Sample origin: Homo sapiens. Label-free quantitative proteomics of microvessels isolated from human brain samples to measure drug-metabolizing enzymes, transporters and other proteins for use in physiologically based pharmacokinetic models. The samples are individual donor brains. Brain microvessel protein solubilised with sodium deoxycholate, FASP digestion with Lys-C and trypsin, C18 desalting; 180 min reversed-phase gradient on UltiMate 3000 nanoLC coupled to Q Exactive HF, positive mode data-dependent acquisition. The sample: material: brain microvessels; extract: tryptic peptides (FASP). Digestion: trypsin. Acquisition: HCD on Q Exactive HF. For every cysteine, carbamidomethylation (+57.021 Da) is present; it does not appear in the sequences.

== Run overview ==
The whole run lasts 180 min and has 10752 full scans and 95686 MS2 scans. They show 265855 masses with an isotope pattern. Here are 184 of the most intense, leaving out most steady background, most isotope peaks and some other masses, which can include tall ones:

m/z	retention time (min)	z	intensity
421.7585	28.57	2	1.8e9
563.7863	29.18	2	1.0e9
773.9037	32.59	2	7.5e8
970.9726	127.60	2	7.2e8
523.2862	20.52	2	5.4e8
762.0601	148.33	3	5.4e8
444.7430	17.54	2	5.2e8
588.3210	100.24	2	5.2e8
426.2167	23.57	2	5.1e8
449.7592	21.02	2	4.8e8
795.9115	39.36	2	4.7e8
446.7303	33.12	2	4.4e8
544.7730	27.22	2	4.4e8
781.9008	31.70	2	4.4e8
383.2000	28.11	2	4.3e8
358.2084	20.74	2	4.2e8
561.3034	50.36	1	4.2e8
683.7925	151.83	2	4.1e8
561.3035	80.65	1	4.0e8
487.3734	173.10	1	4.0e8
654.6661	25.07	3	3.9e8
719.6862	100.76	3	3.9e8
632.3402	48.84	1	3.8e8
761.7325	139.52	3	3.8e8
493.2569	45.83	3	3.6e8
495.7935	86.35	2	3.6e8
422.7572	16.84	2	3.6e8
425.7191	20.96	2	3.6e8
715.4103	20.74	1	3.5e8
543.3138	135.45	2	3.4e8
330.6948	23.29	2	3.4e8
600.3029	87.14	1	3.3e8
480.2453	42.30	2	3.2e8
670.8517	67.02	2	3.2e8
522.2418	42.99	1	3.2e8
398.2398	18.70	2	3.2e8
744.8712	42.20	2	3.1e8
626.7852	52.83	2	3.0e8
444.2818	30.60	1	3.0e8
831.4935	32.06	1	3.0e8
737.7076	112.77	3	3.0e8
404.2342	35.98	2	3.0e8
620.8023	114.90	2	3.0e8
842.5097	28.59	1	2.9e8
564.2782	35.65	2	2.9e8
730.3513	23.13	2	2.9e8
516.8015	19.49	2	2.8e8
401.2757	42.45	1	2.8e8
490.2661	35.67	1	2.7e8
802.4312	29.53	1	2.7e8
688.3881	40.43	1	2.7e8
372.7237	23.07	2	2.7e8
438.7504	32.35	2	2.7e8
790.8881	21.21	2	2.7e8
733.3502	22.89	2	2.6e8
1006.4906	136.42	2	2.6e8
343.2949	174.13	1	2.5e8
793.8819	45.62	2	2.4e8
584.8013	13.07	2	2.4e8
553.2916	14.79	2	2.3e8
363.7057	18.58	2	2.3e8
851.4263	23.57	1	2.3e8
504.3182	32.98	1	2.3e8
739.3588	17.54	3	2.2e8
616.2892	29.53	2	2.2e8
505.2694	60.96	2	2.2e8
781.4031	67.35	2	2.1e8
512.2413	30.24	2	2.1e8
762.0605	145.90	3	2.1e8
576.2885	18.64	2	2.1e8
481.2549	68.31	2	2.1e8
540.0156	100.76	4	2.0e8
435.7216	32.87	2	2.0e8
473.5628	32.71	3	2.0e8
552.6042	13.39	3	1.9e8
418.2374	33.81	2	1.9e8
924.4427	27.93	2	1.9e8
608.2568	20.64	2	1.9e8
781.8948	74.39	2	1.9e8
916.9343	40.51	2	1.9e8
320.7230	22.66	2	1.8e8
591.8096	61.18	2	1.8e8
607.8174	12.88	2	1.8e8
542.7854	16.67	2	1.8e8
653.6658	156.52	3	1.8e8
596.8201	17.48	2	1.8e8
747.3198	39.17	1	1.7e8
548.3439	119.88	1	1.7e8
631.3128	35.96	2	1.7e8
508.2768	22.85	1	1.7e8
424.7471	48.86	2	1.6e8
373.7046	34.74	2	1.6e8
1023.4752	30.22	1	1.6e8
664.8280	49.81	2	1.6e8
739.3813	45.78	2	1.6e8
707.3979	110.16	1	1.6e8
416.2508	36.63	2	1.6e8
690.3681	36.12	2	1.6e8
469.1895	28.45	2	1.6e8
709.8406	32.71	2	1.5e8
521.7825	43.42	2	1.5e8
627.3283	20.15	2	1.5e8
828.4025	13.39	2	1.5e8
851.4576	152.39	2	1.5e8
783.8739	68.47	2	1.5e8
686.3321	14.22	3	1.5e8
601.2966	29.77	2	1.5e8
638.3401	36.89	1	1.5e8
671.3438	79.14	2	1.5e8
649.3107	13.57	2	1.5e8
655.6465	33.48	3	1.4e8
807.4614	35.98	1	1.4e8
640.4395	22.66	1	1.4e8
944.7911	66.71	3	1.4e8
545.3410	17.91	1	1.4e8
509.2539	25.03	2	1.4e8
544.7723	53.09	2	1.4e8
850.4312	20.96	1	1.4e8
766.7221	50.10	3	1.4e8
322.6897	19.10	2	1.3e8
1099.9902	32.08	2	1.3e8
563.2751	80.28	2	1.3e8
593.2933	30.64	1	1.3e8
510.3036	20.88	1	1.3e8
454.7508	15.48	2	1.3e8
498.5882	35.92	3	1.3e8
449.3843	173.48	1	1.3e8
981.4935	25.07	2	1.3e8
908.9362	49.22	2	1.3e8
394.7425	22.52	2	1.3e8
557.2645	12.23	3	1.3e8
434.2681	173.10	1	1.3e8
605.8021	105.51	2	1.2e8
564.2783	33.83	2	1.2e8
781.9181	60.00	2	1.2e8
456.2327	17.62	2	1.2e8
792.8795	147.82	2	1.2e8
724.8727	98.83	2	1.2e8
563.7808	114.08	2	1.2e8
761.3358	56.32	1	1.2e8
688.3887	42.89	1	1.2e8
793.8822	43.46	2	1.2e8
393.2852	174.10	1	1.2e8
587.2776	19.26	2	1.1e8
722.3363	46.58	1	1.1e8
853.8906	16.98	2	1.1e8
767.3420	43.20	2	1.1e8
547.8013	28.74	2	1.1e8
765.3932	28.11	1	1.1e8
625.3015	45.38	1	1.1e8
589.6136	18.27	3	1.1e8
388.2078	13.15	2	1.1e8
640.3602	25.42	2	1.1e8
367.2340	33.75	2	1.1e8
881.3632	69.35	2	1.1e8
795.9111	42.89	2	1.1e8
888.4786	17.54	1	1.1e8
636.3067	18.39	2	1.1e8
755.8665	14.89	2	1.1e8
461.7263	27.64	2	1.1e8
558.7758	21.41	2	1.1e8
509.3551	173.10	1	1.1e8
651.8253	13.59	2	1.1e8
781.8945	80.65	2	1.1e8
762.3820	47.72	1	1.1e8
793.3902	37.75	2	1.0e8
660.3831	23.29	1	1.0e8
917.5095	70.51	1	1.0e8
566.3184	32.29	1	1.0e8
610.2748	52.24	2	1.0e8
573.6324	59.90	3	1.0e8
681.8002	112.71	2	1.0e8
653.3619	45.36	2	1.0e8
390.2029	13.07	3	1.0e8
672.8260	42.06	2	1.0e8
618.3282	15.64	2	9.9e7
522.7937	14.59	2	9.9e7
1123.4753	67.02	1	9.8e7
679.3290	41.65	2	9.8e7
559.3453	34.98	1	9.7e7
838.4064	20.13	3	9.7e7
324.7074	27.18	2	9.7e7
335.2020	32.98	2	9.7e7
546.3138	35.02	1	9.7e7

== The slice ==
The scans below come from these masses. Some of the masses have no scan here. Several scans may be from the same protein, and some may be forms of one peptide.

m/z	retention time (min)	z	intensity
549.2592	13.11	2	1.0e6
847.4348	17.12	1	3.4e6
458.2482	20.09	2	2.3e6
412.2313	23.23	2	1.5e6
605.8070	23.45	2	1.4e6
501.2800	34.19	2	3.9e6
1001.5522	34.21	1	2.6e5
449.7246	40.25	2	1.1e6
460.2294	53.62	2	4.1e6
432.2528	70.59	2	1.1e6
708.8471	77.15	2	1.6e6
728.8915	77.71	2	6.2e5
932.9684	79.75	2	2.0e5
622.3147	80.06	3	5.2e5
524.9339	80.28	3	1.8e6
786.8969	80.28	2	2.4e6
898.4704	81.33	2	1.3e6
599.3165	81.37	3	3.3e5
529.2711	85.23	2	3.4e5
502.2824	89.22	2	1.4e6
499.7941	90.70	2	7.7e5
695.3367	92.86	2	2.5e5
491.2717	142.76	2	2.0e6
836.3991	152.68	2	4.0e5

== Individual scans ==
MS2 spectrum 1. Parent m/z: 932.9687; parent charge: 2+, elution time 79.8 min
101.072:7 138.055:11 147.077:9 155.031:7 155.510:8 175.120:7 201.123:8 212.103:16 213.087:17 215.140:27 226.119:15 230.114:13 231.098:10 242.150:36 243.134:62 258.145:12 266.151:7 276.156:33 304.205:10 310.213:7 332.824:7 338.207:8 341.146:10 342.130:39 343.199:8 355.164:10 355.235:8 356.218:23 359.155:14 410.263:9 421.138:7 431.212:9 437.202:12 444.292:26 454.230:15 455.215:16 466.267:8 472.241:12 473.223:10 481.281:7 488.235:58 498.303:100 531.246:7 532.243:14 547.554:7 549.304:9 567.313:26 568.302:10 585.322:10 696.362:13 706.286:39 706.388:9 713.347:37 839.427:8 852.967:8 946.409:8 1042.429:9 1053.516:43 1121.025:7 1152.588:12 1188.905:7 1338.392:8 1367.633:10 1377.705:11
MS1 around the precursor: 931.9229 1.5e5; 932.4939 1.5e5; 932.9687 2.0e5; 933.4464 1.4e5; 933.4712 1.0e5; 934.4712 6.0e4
Ion assignments: immonium Q (101.072), y2-H2O (258.145), y2 (276.156), QPD internal (341.146), DPE internal (342.130), y8-H2O++ (455.215), b4-NH3 (481.281), y4 (488.235), b4 (498.303), b6-H2O (706.388), y6 (713.347), b7 (839.427), b9 (1053.516), b10 (1152.588), y12 (1367.633), b12 (1377.705)
Matches: {"RLLDPEDVDVPQPDEK": "fairly confident, 85%"}

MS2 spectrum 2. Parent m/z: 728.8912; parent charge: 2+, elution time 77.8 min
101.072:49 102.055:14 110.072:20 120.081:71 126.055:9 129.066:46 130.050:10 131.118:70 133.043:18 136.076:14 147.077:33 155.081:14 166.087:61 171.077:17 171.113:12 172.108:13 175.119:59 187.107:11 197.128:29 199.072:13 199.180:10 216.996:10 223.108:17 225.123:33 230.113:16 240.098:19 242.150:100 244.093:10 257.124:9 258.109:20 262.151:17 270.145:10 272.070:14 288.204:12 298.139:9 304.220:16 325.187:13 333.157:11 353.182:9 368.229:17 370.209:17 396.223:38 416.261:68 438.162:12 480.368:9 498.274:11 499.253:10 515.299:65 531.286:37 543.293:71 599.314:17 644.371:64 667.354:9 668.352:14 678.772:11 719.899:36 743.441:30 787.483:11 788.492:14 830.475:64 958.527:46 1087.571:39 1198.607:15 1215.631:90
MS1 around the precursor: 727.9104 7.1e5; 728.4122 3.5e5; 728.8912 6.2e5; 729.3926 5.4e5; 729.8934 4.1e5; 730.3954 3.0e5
Ion assignments: immonium Q (101.072), immonium E (102.055), y1 (175.119), SV internal (187.107), b2-NH3 (225.123), QE-CO internal (230.113), QE-H2O internal (240.098), b2 (242.150), DQ internal (244.093), QQ internal (257.124), QE internal (258.109), y2 (288.204), b3-NH3 (353.182), b3 (370.209), y3 (416.261), b4 (499.253), y4 (531.286), y10-H2O++ (599.314), y5 (644.371), y6 (743.441), y7 (830.475), y8 (958.527), y9 (1087.571), y10-NH3 (1198.607), y10 (1215.631)
Matches: {"LQQEQSVLDQLR": "confident, 99%"}

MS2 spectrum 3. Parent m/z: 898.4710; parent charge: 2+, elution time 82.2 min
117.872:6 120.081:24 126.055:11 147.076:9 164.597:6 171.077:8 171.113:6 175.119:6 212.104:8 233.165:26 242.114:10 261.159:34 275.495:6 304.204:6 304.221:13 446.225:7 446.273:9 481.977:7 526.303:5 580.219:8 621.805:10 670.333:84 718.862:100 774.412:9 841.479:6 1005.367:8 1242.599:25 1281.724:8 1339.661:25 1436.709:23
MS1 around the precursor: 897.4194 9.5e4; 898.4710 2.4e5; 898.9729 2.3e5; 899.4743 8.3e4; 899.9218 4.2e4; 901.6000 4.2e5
Ion assignments: immonium F (120.081), AV internal (171.113), y1 (175.119), PN internal (212.104), a2 (233.165), b2 (261.159), y4 (446.273), y11++ (621.805), y12++ (670.333), y13++ (718.862), y7 (774.412), y11 (1242.599), y12 (1339.661), y13 (1436.709)
Matches: {"FLVPPPNQEAQEAVTR": "fairly confident, 90%"}

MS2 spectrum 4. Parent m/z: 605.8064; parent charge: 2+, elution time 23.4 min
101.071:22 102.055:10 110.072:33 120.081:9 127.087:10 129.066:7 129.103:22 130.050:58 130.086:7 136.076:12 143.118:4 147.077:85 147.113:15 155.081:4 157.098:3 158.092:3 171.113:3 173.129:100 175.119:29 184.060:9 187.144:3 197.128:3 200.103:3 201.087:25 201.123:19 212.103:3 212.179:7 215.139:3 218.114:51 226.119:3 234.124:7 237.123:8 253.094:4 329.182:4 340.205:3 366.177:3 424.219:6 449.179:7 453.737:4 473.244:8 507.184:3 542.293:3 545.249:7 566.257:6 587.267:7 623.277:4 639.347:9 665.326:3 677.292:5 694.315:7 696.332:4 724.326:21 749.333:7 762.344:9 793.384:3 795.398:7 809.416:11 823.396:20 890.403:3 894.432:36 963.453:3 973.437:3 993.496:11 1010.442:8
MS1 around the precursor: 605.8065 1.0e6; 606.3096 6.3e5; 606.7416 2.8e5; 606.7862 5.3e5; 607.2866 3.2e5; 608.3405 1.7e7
Ion assignments: immonium Q (101.071), immonium E (102.055), immonium H (110.072), y1-H2O (129.066), y1-NH3 (130.050), VA-CO internal (143.118), y1 (147.077), VA internal (171.113), a2 (173.129), y2-H2O (200.103), y2-NH3 (201.087), b2 (201.123), y2 (218.114), b3 (329.182), EHV internal (366.177), b5 (587.267), a6 (696.332), b6 (724.326), a7 (795.398), b7 (823.396), b8 (894.432), b9 (993.496)
Matches: {"SLQEEHVAVAQ": "confident, 99%"}

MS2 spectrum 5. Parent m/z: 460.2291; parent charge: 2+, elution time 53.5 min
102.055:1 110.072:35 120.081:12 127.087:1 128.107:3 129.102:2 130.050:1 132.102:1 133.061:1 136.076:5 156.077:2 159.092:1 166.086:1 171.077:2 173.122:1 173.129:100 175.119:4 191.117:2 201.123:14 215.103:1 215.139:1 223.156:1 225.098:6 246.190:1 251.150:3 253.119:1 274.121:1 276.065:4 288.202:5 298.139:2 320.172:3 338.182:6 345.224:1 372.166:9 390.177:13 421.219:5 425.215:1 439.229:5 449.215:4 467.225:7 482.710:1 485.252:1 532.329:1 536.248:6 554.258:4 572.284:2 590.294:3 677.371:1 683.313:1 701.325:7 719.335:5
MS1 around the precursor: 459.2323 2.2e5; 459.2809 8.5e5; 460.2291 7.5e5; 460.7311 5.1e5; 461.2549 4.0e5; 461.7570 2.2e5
Ion assignments: immonium E (102.055), immonium H (110.072), immonium F (120.081), y1 (166.086), a2 (173.129), b2 (201.123), LH-CO internal (223.156), HS internal (225.098), LH internal (251.150), y2 (253.119), SLH-H2O internal (320.172), SLH internal (338.182), y3-H2O (372.166), y3 (390.177), SLHS internal (425.215), ESLH internal (467.225), y4-H2O (485.252), y5-H2O (572.284), y5 (590.294), y6-H2O (701.325), y6 (719.335)
Matches: {"SLESLHSF": "confident, 98%"}

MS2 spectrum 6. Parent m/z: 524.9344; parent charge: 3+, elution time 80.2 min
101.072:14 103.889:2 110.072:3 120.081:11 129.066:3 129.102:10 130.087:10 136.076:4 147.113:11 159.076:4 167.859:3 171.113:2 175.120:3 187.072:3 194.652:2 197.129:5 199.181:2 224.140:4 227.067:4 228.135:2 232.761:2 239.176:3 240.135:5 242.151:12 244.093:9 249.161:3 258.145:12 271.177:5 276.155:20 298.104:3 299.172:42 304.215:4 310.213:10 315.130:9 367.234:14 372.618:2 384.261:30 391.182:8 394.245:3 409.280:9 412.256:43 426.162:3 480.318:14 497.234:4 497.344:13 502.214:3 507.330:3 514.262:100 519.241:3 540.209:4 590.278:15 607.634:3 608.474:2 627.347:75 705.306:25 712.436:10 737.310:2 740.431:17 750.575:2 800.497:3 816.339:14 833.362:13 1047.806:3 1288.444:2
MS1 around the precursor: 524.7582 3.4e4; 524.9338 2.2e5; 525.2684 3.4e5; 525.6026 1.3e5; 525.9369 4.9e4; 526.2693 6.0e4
Ion assignments: immonium Q (101.072), y1-H2O (129.102), y1-NH3 (130.087), y1 (147.113), DA-CO internal (159.076), DA internal (187.072), LQ internal (242.151), QD internal (244.093), y2-H2O (258.145), y2 (276.155), QDA internal (315.130), y3 (391.182), b4-NH3 (497.234), y4-NH3 (502.214), b4 (514.262), y4 (519.241), y5 (590.278), b5 (627.347), y6 (705.306), a6 (712.436), b6 (740.431), y7-NH3 (816.339), y7 (833.362)
Matches: {"RLEDLLQDAQDEK": "confident, 99%"}

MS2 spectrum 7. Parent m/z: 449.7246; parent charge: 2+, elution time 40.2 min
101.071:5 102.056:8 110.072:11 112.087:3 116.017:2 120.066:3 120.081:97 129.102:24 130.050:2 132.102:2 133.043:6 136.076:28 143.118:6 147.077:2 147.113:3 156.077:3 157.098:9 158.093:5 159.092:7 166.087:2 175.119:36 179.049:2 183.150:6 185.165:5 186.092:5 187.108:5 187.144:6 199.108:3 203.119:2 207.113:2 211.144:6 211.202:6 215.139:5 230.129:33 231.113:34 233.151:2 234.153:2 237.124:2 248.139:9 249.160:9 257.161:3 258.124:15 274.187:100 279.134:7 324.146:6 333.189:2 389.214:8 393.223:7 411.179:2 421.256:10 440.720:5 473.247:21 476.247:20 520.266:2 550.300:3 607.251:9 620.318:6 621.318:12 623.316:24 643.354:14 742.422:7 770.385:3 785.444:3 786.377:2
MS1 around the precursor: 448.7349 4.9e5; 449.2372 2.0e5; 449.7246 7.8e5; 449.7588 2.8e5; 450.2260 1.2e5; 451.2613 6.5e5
Ion assignments: a1 (101.071), immonium R-NH3 (112.087), immonium F (120.081), y1-NH3 (158.093), y1 (175.119), a2 (248.139), y2-NH3 (257.161), b2-H2O (258.124), y2 (274.187), y3 (389.214), prec-H2O++ (440.720), y4 (476.247), b5-H2O (607.251), y5 (623.316), y6 (770.385)
Matches: {"QFFSDVR": "confident, 99%"}

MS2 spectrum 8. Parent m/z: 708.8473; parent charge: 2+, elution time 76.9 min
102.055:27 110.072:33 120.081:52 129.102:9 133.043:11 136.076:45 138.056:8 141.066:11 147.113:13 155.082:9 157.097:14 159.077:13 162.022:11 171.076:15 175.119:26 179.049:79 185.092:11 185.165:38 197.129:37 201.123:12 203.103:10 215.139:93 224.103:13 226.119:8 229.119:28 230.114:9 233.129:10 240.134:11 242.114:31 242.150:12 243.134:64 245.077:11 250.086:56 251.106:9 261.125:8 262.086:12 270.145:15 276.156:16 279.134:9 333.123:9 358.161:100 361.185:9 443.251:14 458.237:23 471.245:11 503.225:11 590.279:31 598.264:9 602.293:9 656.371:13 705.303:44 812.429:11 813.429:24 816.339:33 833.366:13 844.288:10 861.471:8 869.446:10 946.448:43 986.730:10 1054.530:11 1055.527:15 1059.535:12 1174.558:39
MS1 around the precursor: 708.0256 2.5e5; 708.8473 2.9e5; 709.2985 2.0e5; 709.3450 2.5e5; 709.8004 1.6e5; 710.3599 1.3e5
Against scan 6, this peptide measures about 156.10 Da lighter. The peaks in common include scan 6's y1, y2, y5, y6 and y7. Moved by the same mass: that scan's b4 to 358.161 (b3 here), b5 to 471.245 (b4 here).
Ion assignments: immonium E (102.055), y1-H2O (129.102), y1 (147.113), a2 (215.139), b2 (243.134), y2 (276.156), b3 (358.161), a4 (443.251), b4 (471.245), y5 (590.279), y6 (705.303), y7-NH3 (816.339), y7 (833.366), y8 (946.448), y9 (1059.535), y10 (1174.558)
Matches: {"LEDLLQDAQDEK": "confident, 99%"}

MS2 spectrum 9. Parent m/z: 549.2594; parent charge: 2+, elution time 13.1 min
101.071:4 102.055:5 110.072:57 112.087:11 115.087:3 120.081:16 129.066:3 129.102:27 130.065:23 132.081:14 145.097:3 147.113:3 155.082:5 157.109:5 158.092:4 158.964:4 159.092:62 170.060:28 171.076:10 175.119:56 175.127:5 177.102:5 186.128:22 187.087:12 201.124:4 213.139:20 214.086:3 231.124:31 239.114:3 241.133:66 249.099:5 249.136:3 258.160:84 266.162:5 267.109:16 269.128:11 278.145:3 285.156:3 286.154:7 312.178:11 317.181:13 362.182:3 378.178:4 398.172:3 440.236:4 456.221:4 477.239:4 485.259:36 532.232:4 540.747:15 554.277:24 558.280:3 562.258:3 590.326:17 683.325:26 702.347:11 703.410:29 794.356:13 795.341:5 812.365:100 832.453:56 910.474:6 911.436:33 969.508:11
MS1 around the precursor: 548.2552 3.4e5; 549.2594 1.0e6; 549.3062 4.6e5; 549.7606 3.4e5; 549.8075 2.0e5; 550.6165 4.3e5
Ion assignments: immonium Q (101.071), immonium E (102.055), immonium H (110.072), immonium R-NH3 (112.087), y1-H2O (157.109), y1-NH3 (158.092), immonium W (159.092), y1 (175.119), a2 (258.160), y4-NH3++ (269.128), b2 (286.154), y2 (312.178), y6-NH3++ (398.172), y3 (440.236), y7++ (456.221), prec-NH3++ (540.747), y4 (554.277), y5 (683.325), y6-H2O (794.356), y6-NH3 (795.341), y6 (812.365), y7 (911.436)
Matches: {"WVEENQHR": "confident, 99%"}

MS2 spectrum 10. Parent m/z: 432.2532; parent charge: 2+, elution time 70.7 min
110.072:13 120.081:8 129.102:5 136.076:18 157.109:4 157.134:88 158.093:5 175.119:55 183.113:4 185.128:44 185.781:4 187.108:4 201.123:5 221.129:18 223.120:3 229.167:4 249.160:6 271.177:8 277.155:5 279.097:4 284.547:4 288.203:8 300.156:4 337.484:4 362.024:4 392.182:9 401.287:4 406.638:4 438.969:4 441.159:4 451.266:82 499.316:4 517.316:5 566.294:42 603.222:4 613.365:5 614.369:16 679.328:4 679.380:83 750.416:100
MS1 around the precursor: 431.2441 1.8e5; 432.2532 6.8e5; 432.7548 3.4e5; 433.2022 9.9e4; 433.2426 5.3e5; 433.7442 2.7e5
Ion assignments: immonium Y (136.076), y1-H2O (157.109), a2 (157.134), y1-NH3 (158.093), y1 (175.119), b2 (185.128), YL-CO internal (249.160), y2-NH3 (271.177), YL internal (277.155), DY internal (279.097), y2 (288.203), ALD internal (300.156), LDY internal (392.182), y3 (451.266), y4 (566.294), y5 (679.380), y6 (750.416)
Matches: {"IALDYLR": "confident, 99%"}

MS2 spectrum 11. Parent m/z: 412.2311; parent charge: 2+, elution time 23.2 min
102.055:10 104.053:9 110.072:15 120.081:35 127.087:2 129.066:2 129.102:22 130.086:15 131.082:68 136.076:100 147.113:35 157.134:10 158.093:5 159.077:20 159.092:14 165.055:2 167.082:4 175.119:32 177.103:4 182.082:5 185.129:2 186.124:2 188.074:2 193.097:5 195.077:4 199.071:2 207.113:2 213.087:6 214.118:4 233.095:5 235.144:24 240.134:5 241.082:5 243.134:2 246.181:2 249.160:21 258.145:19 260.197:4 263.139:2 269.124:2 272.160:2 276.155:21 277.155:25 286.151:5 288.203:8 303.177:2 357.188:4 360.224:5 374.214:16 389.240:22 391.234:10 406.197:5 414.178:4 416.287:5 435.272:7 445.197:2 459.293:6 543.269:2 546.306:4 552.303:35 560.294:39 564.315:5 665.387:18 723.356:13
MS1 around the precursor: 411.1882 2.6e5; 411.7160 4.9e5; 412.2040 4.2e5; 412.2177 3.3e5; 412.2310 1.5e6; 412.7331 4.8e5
Ion assignments: immonium E (102.055), y1-H2O (129.102), y1-NH3 (130.086), a2 (131.082), immonium Y (136.076), y1 (147.113), AI-CO internal (157.134), b2 (159.077), AI internal (185.129), LE internal (243.134), IY-CO internal (249.160), y2-H2O (258.145), b3 (272.160), y2 (276.155), IY internal (277.155), y3 (389.240), YLE internal (406.197), y4 (552.303), y5 (665.387)
Matches: {"SAIYLEK": "confident, 98%"}

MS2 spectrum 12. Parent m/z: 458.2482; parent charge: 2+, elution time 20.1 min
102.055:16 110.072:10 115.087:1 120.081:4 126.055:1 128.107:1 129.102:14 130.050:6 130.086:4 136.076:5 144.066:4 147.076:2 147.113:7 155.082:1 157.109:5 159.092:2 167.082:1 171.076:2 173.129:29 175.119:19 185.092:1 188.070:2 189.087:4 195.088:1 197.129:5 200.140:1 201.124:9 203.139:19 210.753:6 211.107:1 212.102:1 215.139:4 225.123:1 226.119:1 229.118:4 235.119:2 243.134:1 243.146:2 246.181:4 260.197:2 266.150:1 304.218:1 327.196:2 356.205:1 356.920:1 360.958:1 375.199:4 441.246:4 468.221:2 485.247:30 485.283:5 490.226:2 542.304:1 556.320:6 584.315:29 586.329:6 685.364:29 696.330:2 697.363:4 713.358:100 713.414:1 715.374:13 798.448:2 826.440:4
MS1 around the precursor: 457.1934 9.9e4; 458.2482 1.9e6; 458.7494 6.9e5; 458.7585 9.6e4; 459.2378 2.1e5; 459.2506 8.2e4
Ion assignments: immonium E (102.055), EV-CO internal (201.124), y2 (203.139), EV-H2O internal (211.107), EL-CO internal (215.139), EL-H2O internal (225.123), EV internal (229.118), EL internal (243.134), b3 (356.205), b4-NH3 (468.221), b4 (485.247), a5 (556.320), b5 (584.315), a6 (685.364), b6-NH3 (696.330), b6 (713.358), a7 (798.448), b7 (826.440)
Matches: {"RQAEVELA": "confident, 98%"}

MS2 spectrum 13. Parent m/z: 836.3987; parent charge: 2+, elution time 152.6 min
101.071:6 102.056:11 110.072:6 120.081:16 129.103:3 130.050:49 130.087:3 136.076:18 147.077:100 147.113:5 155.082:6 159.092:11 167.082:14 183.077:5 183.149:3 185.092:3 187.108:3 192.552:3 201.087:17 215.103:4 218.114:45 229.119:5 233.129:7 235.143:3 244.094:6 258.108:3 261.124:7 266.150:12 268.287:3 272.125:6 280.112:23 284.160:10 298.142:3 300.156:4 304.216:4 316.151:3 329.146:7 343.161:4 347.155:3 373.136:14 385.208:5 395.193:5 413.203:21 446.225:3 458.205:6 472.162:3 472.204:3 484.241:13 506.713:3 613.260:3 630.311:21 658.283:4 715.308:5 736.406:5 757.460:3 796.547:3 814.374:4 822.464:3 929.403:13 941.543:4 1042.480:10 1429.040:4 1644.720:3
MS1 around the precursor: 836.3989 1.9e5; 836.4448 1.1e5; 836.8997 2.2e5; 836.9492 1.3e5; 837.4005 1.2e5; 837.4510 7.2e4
Ion assignments: immonium Q (101.071), immonium E (102.056), y1-NH3 (130.050), y1 (147.077), immonium W (159.092), PS-H2O internal (167.082), PS internal (185.092), a2 (187.108), y2-NH3 (201.087), b2 (215.103), y2 (218.114), DL internal (229.119), DGA internal (244.094), GAE internal (258.108), PSV-H2O internal (266.150), b3 (272.125), PSV internal (284.160), SVE-H2O internal (298.142), VEA internal (300.156), SVE internal (316.151), y3-H2O (329.146), b4 (343.161), y3 (347.155), DGAE internal (373.136), GVDL internal (385.208), DLPS internal (413.203), y4 (446.225), WGVD internal (458.205), b5 (472.204), PSVEA internal (484.241), y6 (630.311), b6 (658.283), b7 (715.308), b8 (814.374), b9 (929.403), b10 (1042.480)
Matches: {"VDGAEWGVDLPSVEAQ": "confident, 99%"}

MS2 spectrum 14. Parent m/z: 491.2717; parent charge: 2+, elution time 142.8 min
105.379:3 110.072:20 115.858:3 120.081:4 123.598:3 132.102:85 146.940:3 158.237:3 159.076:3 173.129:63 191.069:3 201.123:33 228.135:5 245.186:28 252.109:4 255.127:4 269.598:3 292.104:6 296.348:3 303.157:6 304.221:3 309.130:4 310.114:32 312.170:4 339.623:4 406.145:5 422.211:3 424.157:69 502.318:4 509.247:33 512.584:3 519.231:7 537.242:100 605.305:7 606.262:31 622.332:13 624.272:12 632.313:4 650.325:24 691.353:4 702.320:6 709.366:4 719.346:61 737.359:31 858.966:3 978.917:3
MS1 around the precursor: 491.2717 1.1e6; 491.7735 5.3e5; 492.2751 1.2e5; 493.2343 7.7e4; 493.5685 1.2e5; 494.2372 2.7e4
Ion assignments: immonium H (110.072), y1 (132.102), IS-CO internal (173.129), IS internal (201.123), NL internal (228.135), y2 (245.186), HN internal (252.109), b3-H2O (292.104), GHN internal (309.130), b3 (310.114), b4-H2O (406.145), GHNL internal (422.211), b4 (424.157), a5 (509.247), b5-H2O (519.231), b5 (537.242), a6 (622.332), b6-H2O (632.313), b6 (650.325), a7 (709.366), b7-H2O (719.346), b7 (737.359)
Matches: {"DGHNLISLL": "confident, 99%"}

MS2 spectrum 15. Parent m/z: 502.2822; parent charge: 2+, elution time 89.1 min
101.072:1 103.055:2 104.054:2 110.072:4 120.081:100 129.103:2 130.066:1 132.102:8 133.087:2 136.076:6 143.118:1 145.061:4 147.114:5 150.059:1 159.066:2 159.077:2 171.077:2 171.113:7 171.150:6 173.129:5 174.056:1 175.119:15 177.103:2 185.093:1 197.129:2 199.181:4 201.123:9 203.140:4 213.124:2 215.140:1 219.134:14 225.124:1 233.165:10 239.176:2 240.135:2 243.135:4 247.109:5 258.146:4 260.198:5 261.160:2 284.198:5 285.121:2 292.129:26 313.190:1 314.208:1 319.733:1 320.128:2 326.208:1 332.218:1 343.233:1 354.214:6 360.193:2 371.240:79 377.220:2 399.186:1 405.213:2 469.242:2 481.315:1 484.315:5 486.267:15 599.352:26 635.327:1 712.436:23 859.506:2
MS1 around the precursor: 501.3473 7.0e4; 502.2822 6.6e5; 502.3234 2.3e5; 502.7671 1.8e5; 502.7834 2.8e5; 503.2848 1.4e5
Ion assignments: immonium F (120.081), b2 (145.061), y1 (175.119), PV internal (197.129), FL-CO internal (233.165), FL internal (261.160), b3 (292.129), y3-NH3 (354.214), y3 (371.240), a4 (377.220), b4 (405.213), y4-NH3 (469.242), y4 (486.267), y5 (599.352), y6 (712.436), y7 (859.506)
Matches: {"SGFLLDPVR": "confident, 99%"}

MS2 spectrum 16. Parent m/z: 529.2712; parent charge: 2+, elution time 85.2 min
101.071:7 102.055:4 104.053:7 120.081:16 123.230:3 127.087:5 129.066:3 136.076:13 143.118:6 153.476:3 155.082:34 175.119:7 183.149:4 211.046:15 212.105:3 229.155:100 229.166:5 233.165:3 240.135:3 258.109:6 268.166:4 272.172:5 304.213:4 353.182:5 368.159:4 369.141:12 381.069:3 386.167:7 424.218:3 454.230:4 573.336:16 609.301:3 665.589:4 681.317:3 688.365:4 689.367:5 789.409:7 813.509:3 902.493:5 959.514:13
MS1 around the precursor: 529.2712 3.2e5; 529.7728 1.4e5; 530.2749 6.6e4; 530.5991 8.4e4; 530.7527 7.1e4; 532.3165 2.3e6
Ion assignments: no ion series assigned
Matches: unassigned

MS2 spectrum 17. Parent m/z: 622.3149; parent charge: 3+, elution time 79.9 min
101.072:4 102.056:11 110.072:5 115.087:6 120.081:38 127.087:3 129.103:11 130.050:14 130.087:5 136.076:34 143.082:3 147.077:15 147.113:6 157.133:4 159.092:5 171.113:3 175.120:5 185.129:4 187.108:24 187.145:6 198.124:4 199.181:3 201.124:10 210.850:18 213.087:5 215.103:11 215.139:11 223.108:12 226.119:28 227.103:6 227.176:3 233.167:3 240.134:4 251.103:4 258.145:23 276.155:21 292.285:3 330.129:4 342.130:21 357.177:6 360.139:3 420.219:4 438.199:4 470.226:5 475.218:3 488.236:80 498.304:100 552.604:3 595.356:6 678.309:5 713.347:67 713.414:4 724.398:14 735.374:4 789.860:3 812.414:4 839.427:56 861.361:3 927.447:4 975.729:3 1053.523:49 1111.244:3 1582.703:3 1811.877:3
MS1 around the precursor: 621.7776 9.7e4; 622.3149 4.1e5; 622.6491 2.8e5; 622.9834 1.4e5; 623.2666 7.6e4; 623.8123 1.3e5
The same neutral mass as scan 1, in a different charge state and at about the same time. Recurring here: that scan's b4, b7, b9, y2, y4 and y6.
Ion assignments: immonium Q (101.072), immonium E (102.056), b2-NH3++ (127.087), y1-H2O (129.103), y1-NH3 (130.087), y1 (147.113), DV-CO internal (187.108), PQ-CO internal (198.124), LL-CO internal (199.181), DP internal (213.087), DV internal (215.103), PQ internal (226.119), PE internal (227.103), LL internal (227.176), y2-H2O (258.145), y2 (276.155), DVD internal (330.129), DPE internal (342.130), y6++ (357.177), b7++ (420.219), PQPD internal (438.199), y4-H2O (470.226), y4 (488.236), b4 (498.304), b5 (595.356), y6 (713.347), b6 (724.398), y14-NH3++ (789.860), y7 (812.414), b7 (839.427), y8 (927.447), b9 (1053.523)
Matches: {"RLLDPEDVDVPQPDEK": "confident, 99%"}

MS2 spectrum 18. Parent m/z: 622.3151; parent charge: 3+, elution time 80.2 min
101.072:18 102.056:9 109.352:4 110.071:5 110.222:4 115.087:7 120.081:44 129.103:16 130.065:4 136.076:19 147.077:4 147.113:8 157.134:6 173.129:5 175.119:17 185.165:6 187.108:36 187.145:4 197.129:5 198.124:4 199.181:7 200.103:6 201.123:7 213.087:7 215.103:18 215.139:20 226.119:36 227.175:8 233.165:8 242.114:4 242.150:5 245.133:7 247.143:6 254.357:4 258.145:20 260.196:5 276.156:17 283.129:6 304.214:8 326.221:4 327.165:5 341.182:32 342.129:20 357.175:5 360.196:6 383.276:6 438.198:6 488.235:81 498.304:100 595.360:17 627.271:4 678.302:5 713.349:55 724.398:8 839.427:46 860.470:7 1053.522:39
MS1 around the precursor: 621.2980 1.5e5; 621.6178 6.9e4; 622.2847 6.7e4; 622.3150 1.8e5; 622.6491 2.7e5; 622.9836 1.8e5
The same precursor as scan 17 and at about the same time. The peaks in common include that scan's b6, b7, b9, y1, y2, y4, y6 and y6++.
Ion assignments: immonium Q (101.072), immonium E (102.056), y1-H2O (129.103), y1 (147.113), DV-CO internal (187.108), VP internal (197.129), PQ-CO internal (198.124), LL-CO internal (199.181), DP internal (213.087), DV internal (215.103), PQ internal (226.119), LL internal (227.175), y2-H2O (258.145), y2 (276.156), DPE internal (342.129), y6++ (357.175), b3 (383.276), PQPD internal (438.198), y4 (488.235), b4 (498.304), b5 (595.360), y6 (713.349), b6 (724.398), b7 (839.427), b9 (1053.522)
Matches: {"RLLDPEDVDVPQPDEK": "confident, 99%"}

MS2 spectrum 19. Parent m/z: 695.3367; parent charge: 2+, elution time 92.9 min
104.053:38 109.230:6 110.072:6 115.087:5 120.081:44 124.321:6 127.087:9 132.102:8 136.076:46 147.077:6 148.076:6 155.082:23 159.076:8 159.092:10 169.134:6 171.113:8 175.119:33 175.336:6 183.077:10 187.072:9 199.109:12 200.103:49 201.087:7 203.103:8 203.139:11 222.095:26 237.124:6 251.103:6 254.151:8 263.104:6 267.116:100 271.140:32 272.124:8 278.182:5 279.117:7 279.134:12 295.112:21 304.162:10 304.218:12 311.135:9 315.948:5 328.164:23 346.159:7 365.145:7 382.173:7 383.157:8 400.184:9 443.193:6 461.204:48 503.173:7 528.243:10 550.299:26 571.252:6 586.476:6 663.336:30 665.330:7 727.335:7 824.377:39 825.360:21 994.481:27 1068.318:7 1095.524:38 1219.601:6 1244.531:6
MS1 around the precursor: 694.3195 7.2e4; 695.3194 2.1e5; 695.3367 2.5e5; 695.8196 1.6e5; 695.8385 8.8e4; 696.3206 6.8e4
Ion assignments: immonium F (120.081), y1 (132.102), b2-NH3 (183.077), b2 (200.103), y2 (203.139), b3 (271.140), AEA internal (272.124), AQQ internal (328.164), b4-H2O (382.173), b4-NH3 (383.157), b4 (400.184), PTFD internal (461.204), y6 (663.336), b7 (727.335)
Matches: {"AQAEAQQPTFDAL": "confident, 99%"}

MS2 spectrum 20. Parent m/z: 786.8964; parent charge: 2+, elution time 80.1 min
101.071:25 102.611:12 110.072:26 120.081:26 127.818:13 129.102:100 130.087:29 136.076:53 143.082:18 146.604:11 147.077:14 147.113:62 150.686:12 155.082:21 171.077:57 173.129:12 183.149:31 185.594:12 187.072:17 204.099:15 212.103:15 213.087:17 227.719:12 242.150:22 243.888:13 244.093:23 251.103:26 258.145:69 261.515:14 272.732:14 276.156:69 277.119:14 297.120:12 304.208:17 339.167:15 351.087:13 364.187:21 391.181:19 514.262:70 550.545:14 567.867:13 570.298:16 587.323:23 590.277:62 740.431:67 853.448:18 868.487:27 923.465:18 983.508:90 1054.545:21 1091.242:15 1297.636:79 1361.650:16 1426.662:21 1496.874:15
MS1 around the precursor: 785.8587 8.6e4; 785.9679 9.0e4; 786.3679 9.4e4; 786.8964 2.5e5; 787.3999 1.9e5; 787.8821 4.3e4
Same neutral mass as scan 6, at another charge and at about the same time. Recurring here: scan 6's b4, b6, y1, y2, y3 and y5.
Ion assignments: immonium Q (101.071), y1-H2O (129.102), y1-NH3 (130.087), y1 (147.113), DA internal (187.072), LQ internal (242.150), QD internal (244.093), y2-H2O (258.145), y2 (276.156), y3 (391.181), b4 (514.262), y5 (590.277), b6 (740.431), b7 (868.487), b8 (983.508), b9 (1054.545), b11 (1297.636), b12 (1426.662)
Matches: {"RLEDLLQDAQDEK": "confident, 99%"}

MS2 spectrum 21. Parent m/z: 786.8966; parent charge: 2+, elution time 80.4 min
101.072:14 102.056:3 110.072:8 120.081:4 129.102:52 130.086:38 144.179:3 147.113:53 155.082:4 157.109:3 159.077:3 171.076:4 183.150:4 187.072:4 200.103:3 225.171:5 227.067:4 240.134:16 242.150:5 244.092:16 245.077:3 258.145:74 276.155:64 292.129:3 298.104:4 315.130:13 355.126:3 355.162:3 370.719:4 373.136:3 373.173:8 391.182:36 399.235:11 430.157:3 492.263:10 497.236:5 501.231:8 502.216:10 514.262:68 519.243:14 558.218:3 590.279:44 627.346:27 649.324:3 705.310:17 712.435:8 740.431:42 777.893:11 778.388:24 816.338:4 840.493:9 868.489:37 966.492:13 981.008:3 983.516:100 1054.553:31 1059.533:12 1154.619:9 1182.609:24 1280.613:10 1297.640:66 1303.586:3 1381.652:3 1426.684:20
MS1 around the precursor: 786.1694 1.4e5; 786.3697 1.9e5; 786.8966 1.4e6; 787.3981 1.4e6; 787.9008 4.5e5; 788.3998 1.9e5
Same precursor as scan 20 and at about the same time. Recurring here: that scan's b8, b9, b11, b12, y1, y2, y3 and y5.
Ion assignments: immonium Q (101.072), immonium E (102.056), y1-H2O (129.102), y1-NH3 (130.086), y1 (147.113), DA-CO internal (159.077), DA internal (187.072), AQ internal (200.103), ED-H2O internal (227.067), LQ internal (242.150), QD internal (244.092), ED internal (245.077), y2-H2O (258.145), y2 (276.155), QDA internal (315.130), QDE-H2O internal (355.126), b6++ (370.719), QDE internal (373.136), y3-H2O (373.173), y3 (391.182), b3 (399.235), DAQD internal (430.157), b8++ (492.263), b4-NH3 (497.236), y4-H2O (501.231), y4-NH3 (502.216), b4 (514.262), y4 (519.243), y5 (590.279), b5 (627.346), b11++ (649.324), y6 (705.310), a6 (712.435), b6 (740.431), prec-H2O++ (777.893), prec-NH3++ (778.388), y7-NH3 (816.338), a7 (840.493), b7 (868.489), b8-NH3 (966.492), b8 (983.516), b9 (1054.553), y9 (1059.533), a10 (1154.619), b10 (1182.609), b11-NH3 (1280.613), b11 (1297.640), b12 (1426.684)
Matches: {"RLEDLLQDAQDEK": "confident, 99%"}

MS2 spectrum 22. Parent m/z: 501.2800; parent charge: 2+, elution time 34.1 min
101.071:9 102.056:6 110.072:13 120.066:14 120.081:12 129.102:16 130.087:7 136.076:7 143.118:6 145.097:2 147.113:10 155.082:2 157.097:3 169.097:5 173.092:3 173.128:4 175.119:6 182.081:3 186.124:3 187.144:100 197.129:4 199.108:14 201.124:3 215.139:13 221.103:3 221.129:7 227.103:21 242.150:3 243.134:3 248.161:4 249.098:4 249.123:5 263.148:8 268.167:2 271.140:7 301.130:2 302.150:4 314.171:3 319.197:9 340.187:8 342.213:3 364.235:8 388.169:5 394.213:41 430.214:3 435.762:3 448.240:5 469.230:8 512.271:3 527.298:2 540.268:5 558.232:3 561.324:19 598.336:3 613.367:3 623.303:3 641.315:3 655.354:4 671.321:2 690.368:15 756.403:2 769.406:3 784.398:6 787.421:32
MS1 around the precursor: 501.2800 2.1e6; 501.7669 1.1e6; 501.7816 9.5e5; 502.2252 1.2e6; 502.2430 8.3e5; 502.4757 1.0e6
Ion assignments: immonium E (102.056), y1-H2O (129.102), y1-NH3 (130.087), AT-CO internal (145.097), y1 (147.113), AT-H2O internal (155.082), AT internal (173.092), a2 (187.144), b2-H2O (197.129), PE-CO internal (199.108), b2 (215.139), PE internal (227.103), EL internal (243.134), y2 (248.161), LEA internal (314.171), y3 (319.197), LPE internal (340.187), y7++ (394.213), y4 (448.240), PELE internal (469.230), PELEA internal (540.268), y5 (561.324), PELEAT internal (641.315), y6 (690.368), y7-H2O (769.406), y7 (787.421)
Matches: {"TLPELEATK": "confident, 99%"}

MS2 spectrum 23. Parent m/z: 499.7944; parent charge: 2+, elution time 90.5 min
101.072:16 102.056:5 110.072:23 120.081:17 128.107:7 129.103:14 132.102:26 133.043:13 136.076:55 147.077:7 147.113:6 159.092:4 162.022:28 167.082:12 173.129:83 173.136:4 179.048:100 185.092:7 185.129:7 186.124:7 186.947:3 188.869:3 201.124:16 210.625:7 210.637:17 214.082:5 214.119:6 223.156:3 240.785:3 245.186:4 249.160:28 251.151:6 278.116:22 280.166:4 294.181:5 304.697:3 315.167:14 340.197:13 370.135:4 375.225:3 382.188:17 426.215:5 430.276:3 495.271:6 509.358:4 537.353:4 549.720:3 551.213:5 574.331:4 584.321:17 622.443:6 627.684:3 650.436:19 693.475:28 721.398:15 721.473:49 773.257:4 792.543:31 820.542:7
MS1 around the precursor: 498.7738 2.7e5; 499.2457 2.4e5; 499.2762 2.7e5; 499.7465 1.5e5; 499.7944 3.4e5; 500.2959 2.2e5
Ion assignments: immonium C(cam) (133.043), y1 (179.048), y2 (278.116), a5 (509.358), b5 (537.353), a6 (622.443), b6 (650.436), a7 (693.475), b7 (721.473), a8 (792.543), b8 (820.542)
Matches: {"GRLPLLAVC": "confident, 98%"}

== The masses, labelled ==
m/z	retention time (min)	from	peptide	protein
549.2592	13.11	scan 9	WVEENQHR	PLEC
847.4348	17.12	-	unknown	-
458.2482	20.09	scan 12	RQAEVELA	PLEC
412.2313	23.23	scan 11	SAIYLEK	PLEC
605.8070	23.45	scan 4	SLQEEHVAVAQ	PLEC
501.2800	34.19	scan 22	TLPELEATK	PLEC
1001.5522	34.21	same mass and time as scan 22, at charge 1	TLPELEATK	PLEC
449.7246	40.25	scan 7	QFFSDVR	PLEC
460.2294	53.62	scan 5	SLESLHSF	PLEC
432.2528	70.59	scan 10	IALDYLR	PLEC (or a close relative)
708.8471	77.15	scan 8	LEDLLQDAQDEK	PLEC
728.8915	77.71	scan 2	LQQEQSVLDQLR	PLEC
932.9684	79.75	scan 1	RLLDPEDVDVPQPDEK	PLEC
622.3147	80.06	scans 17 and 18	RLLDPEDVDVPQPDEK	PLEC
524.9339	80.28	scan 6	RLEDLLQDAQDEK	PLEC
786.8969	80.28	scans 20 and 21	RLEDLLQDAQDEK	PLEC
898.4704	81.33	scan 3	FLVPPPNQEAQEAVTR	PLEC
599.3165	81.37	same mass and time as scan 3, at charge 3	FLVPPPNQEAQEAVTR	PLEC
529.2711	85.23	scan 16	unknown	-
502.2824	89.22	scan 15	SGFLLDPVR	PLEC
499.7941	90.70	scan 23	GRLPLLAVC	PLEC
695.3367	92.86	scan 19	AQAEAQQPTFDAL	PLEC
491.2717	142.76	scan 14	DGHNLISLL	PLEC (or a close relative)
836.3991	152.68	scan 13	VDGAEWGVDLPSVEAQ	PLEC

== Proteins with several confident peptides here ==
- Scans 1, 2, 3, 4, 5, 6, 7, 8, 9, 10, 11, 12, 13, 14, 15, 17, 18, 19, 20, 21, 22 and 23: 18 peptides of Plectin (PLEC, Q15149). These scans cover residues 209-217, 242-248, 371-386, 668-691, 751-758, 863-869, 896-908, 942-950, 993-1008, 1218-1224, 1258-1266, 1274-1286, 1648-1655, 1732-1742, 2206-2217 and 2873-2881 of its 4684 residues. 2 of the peptides could also come from a close relative.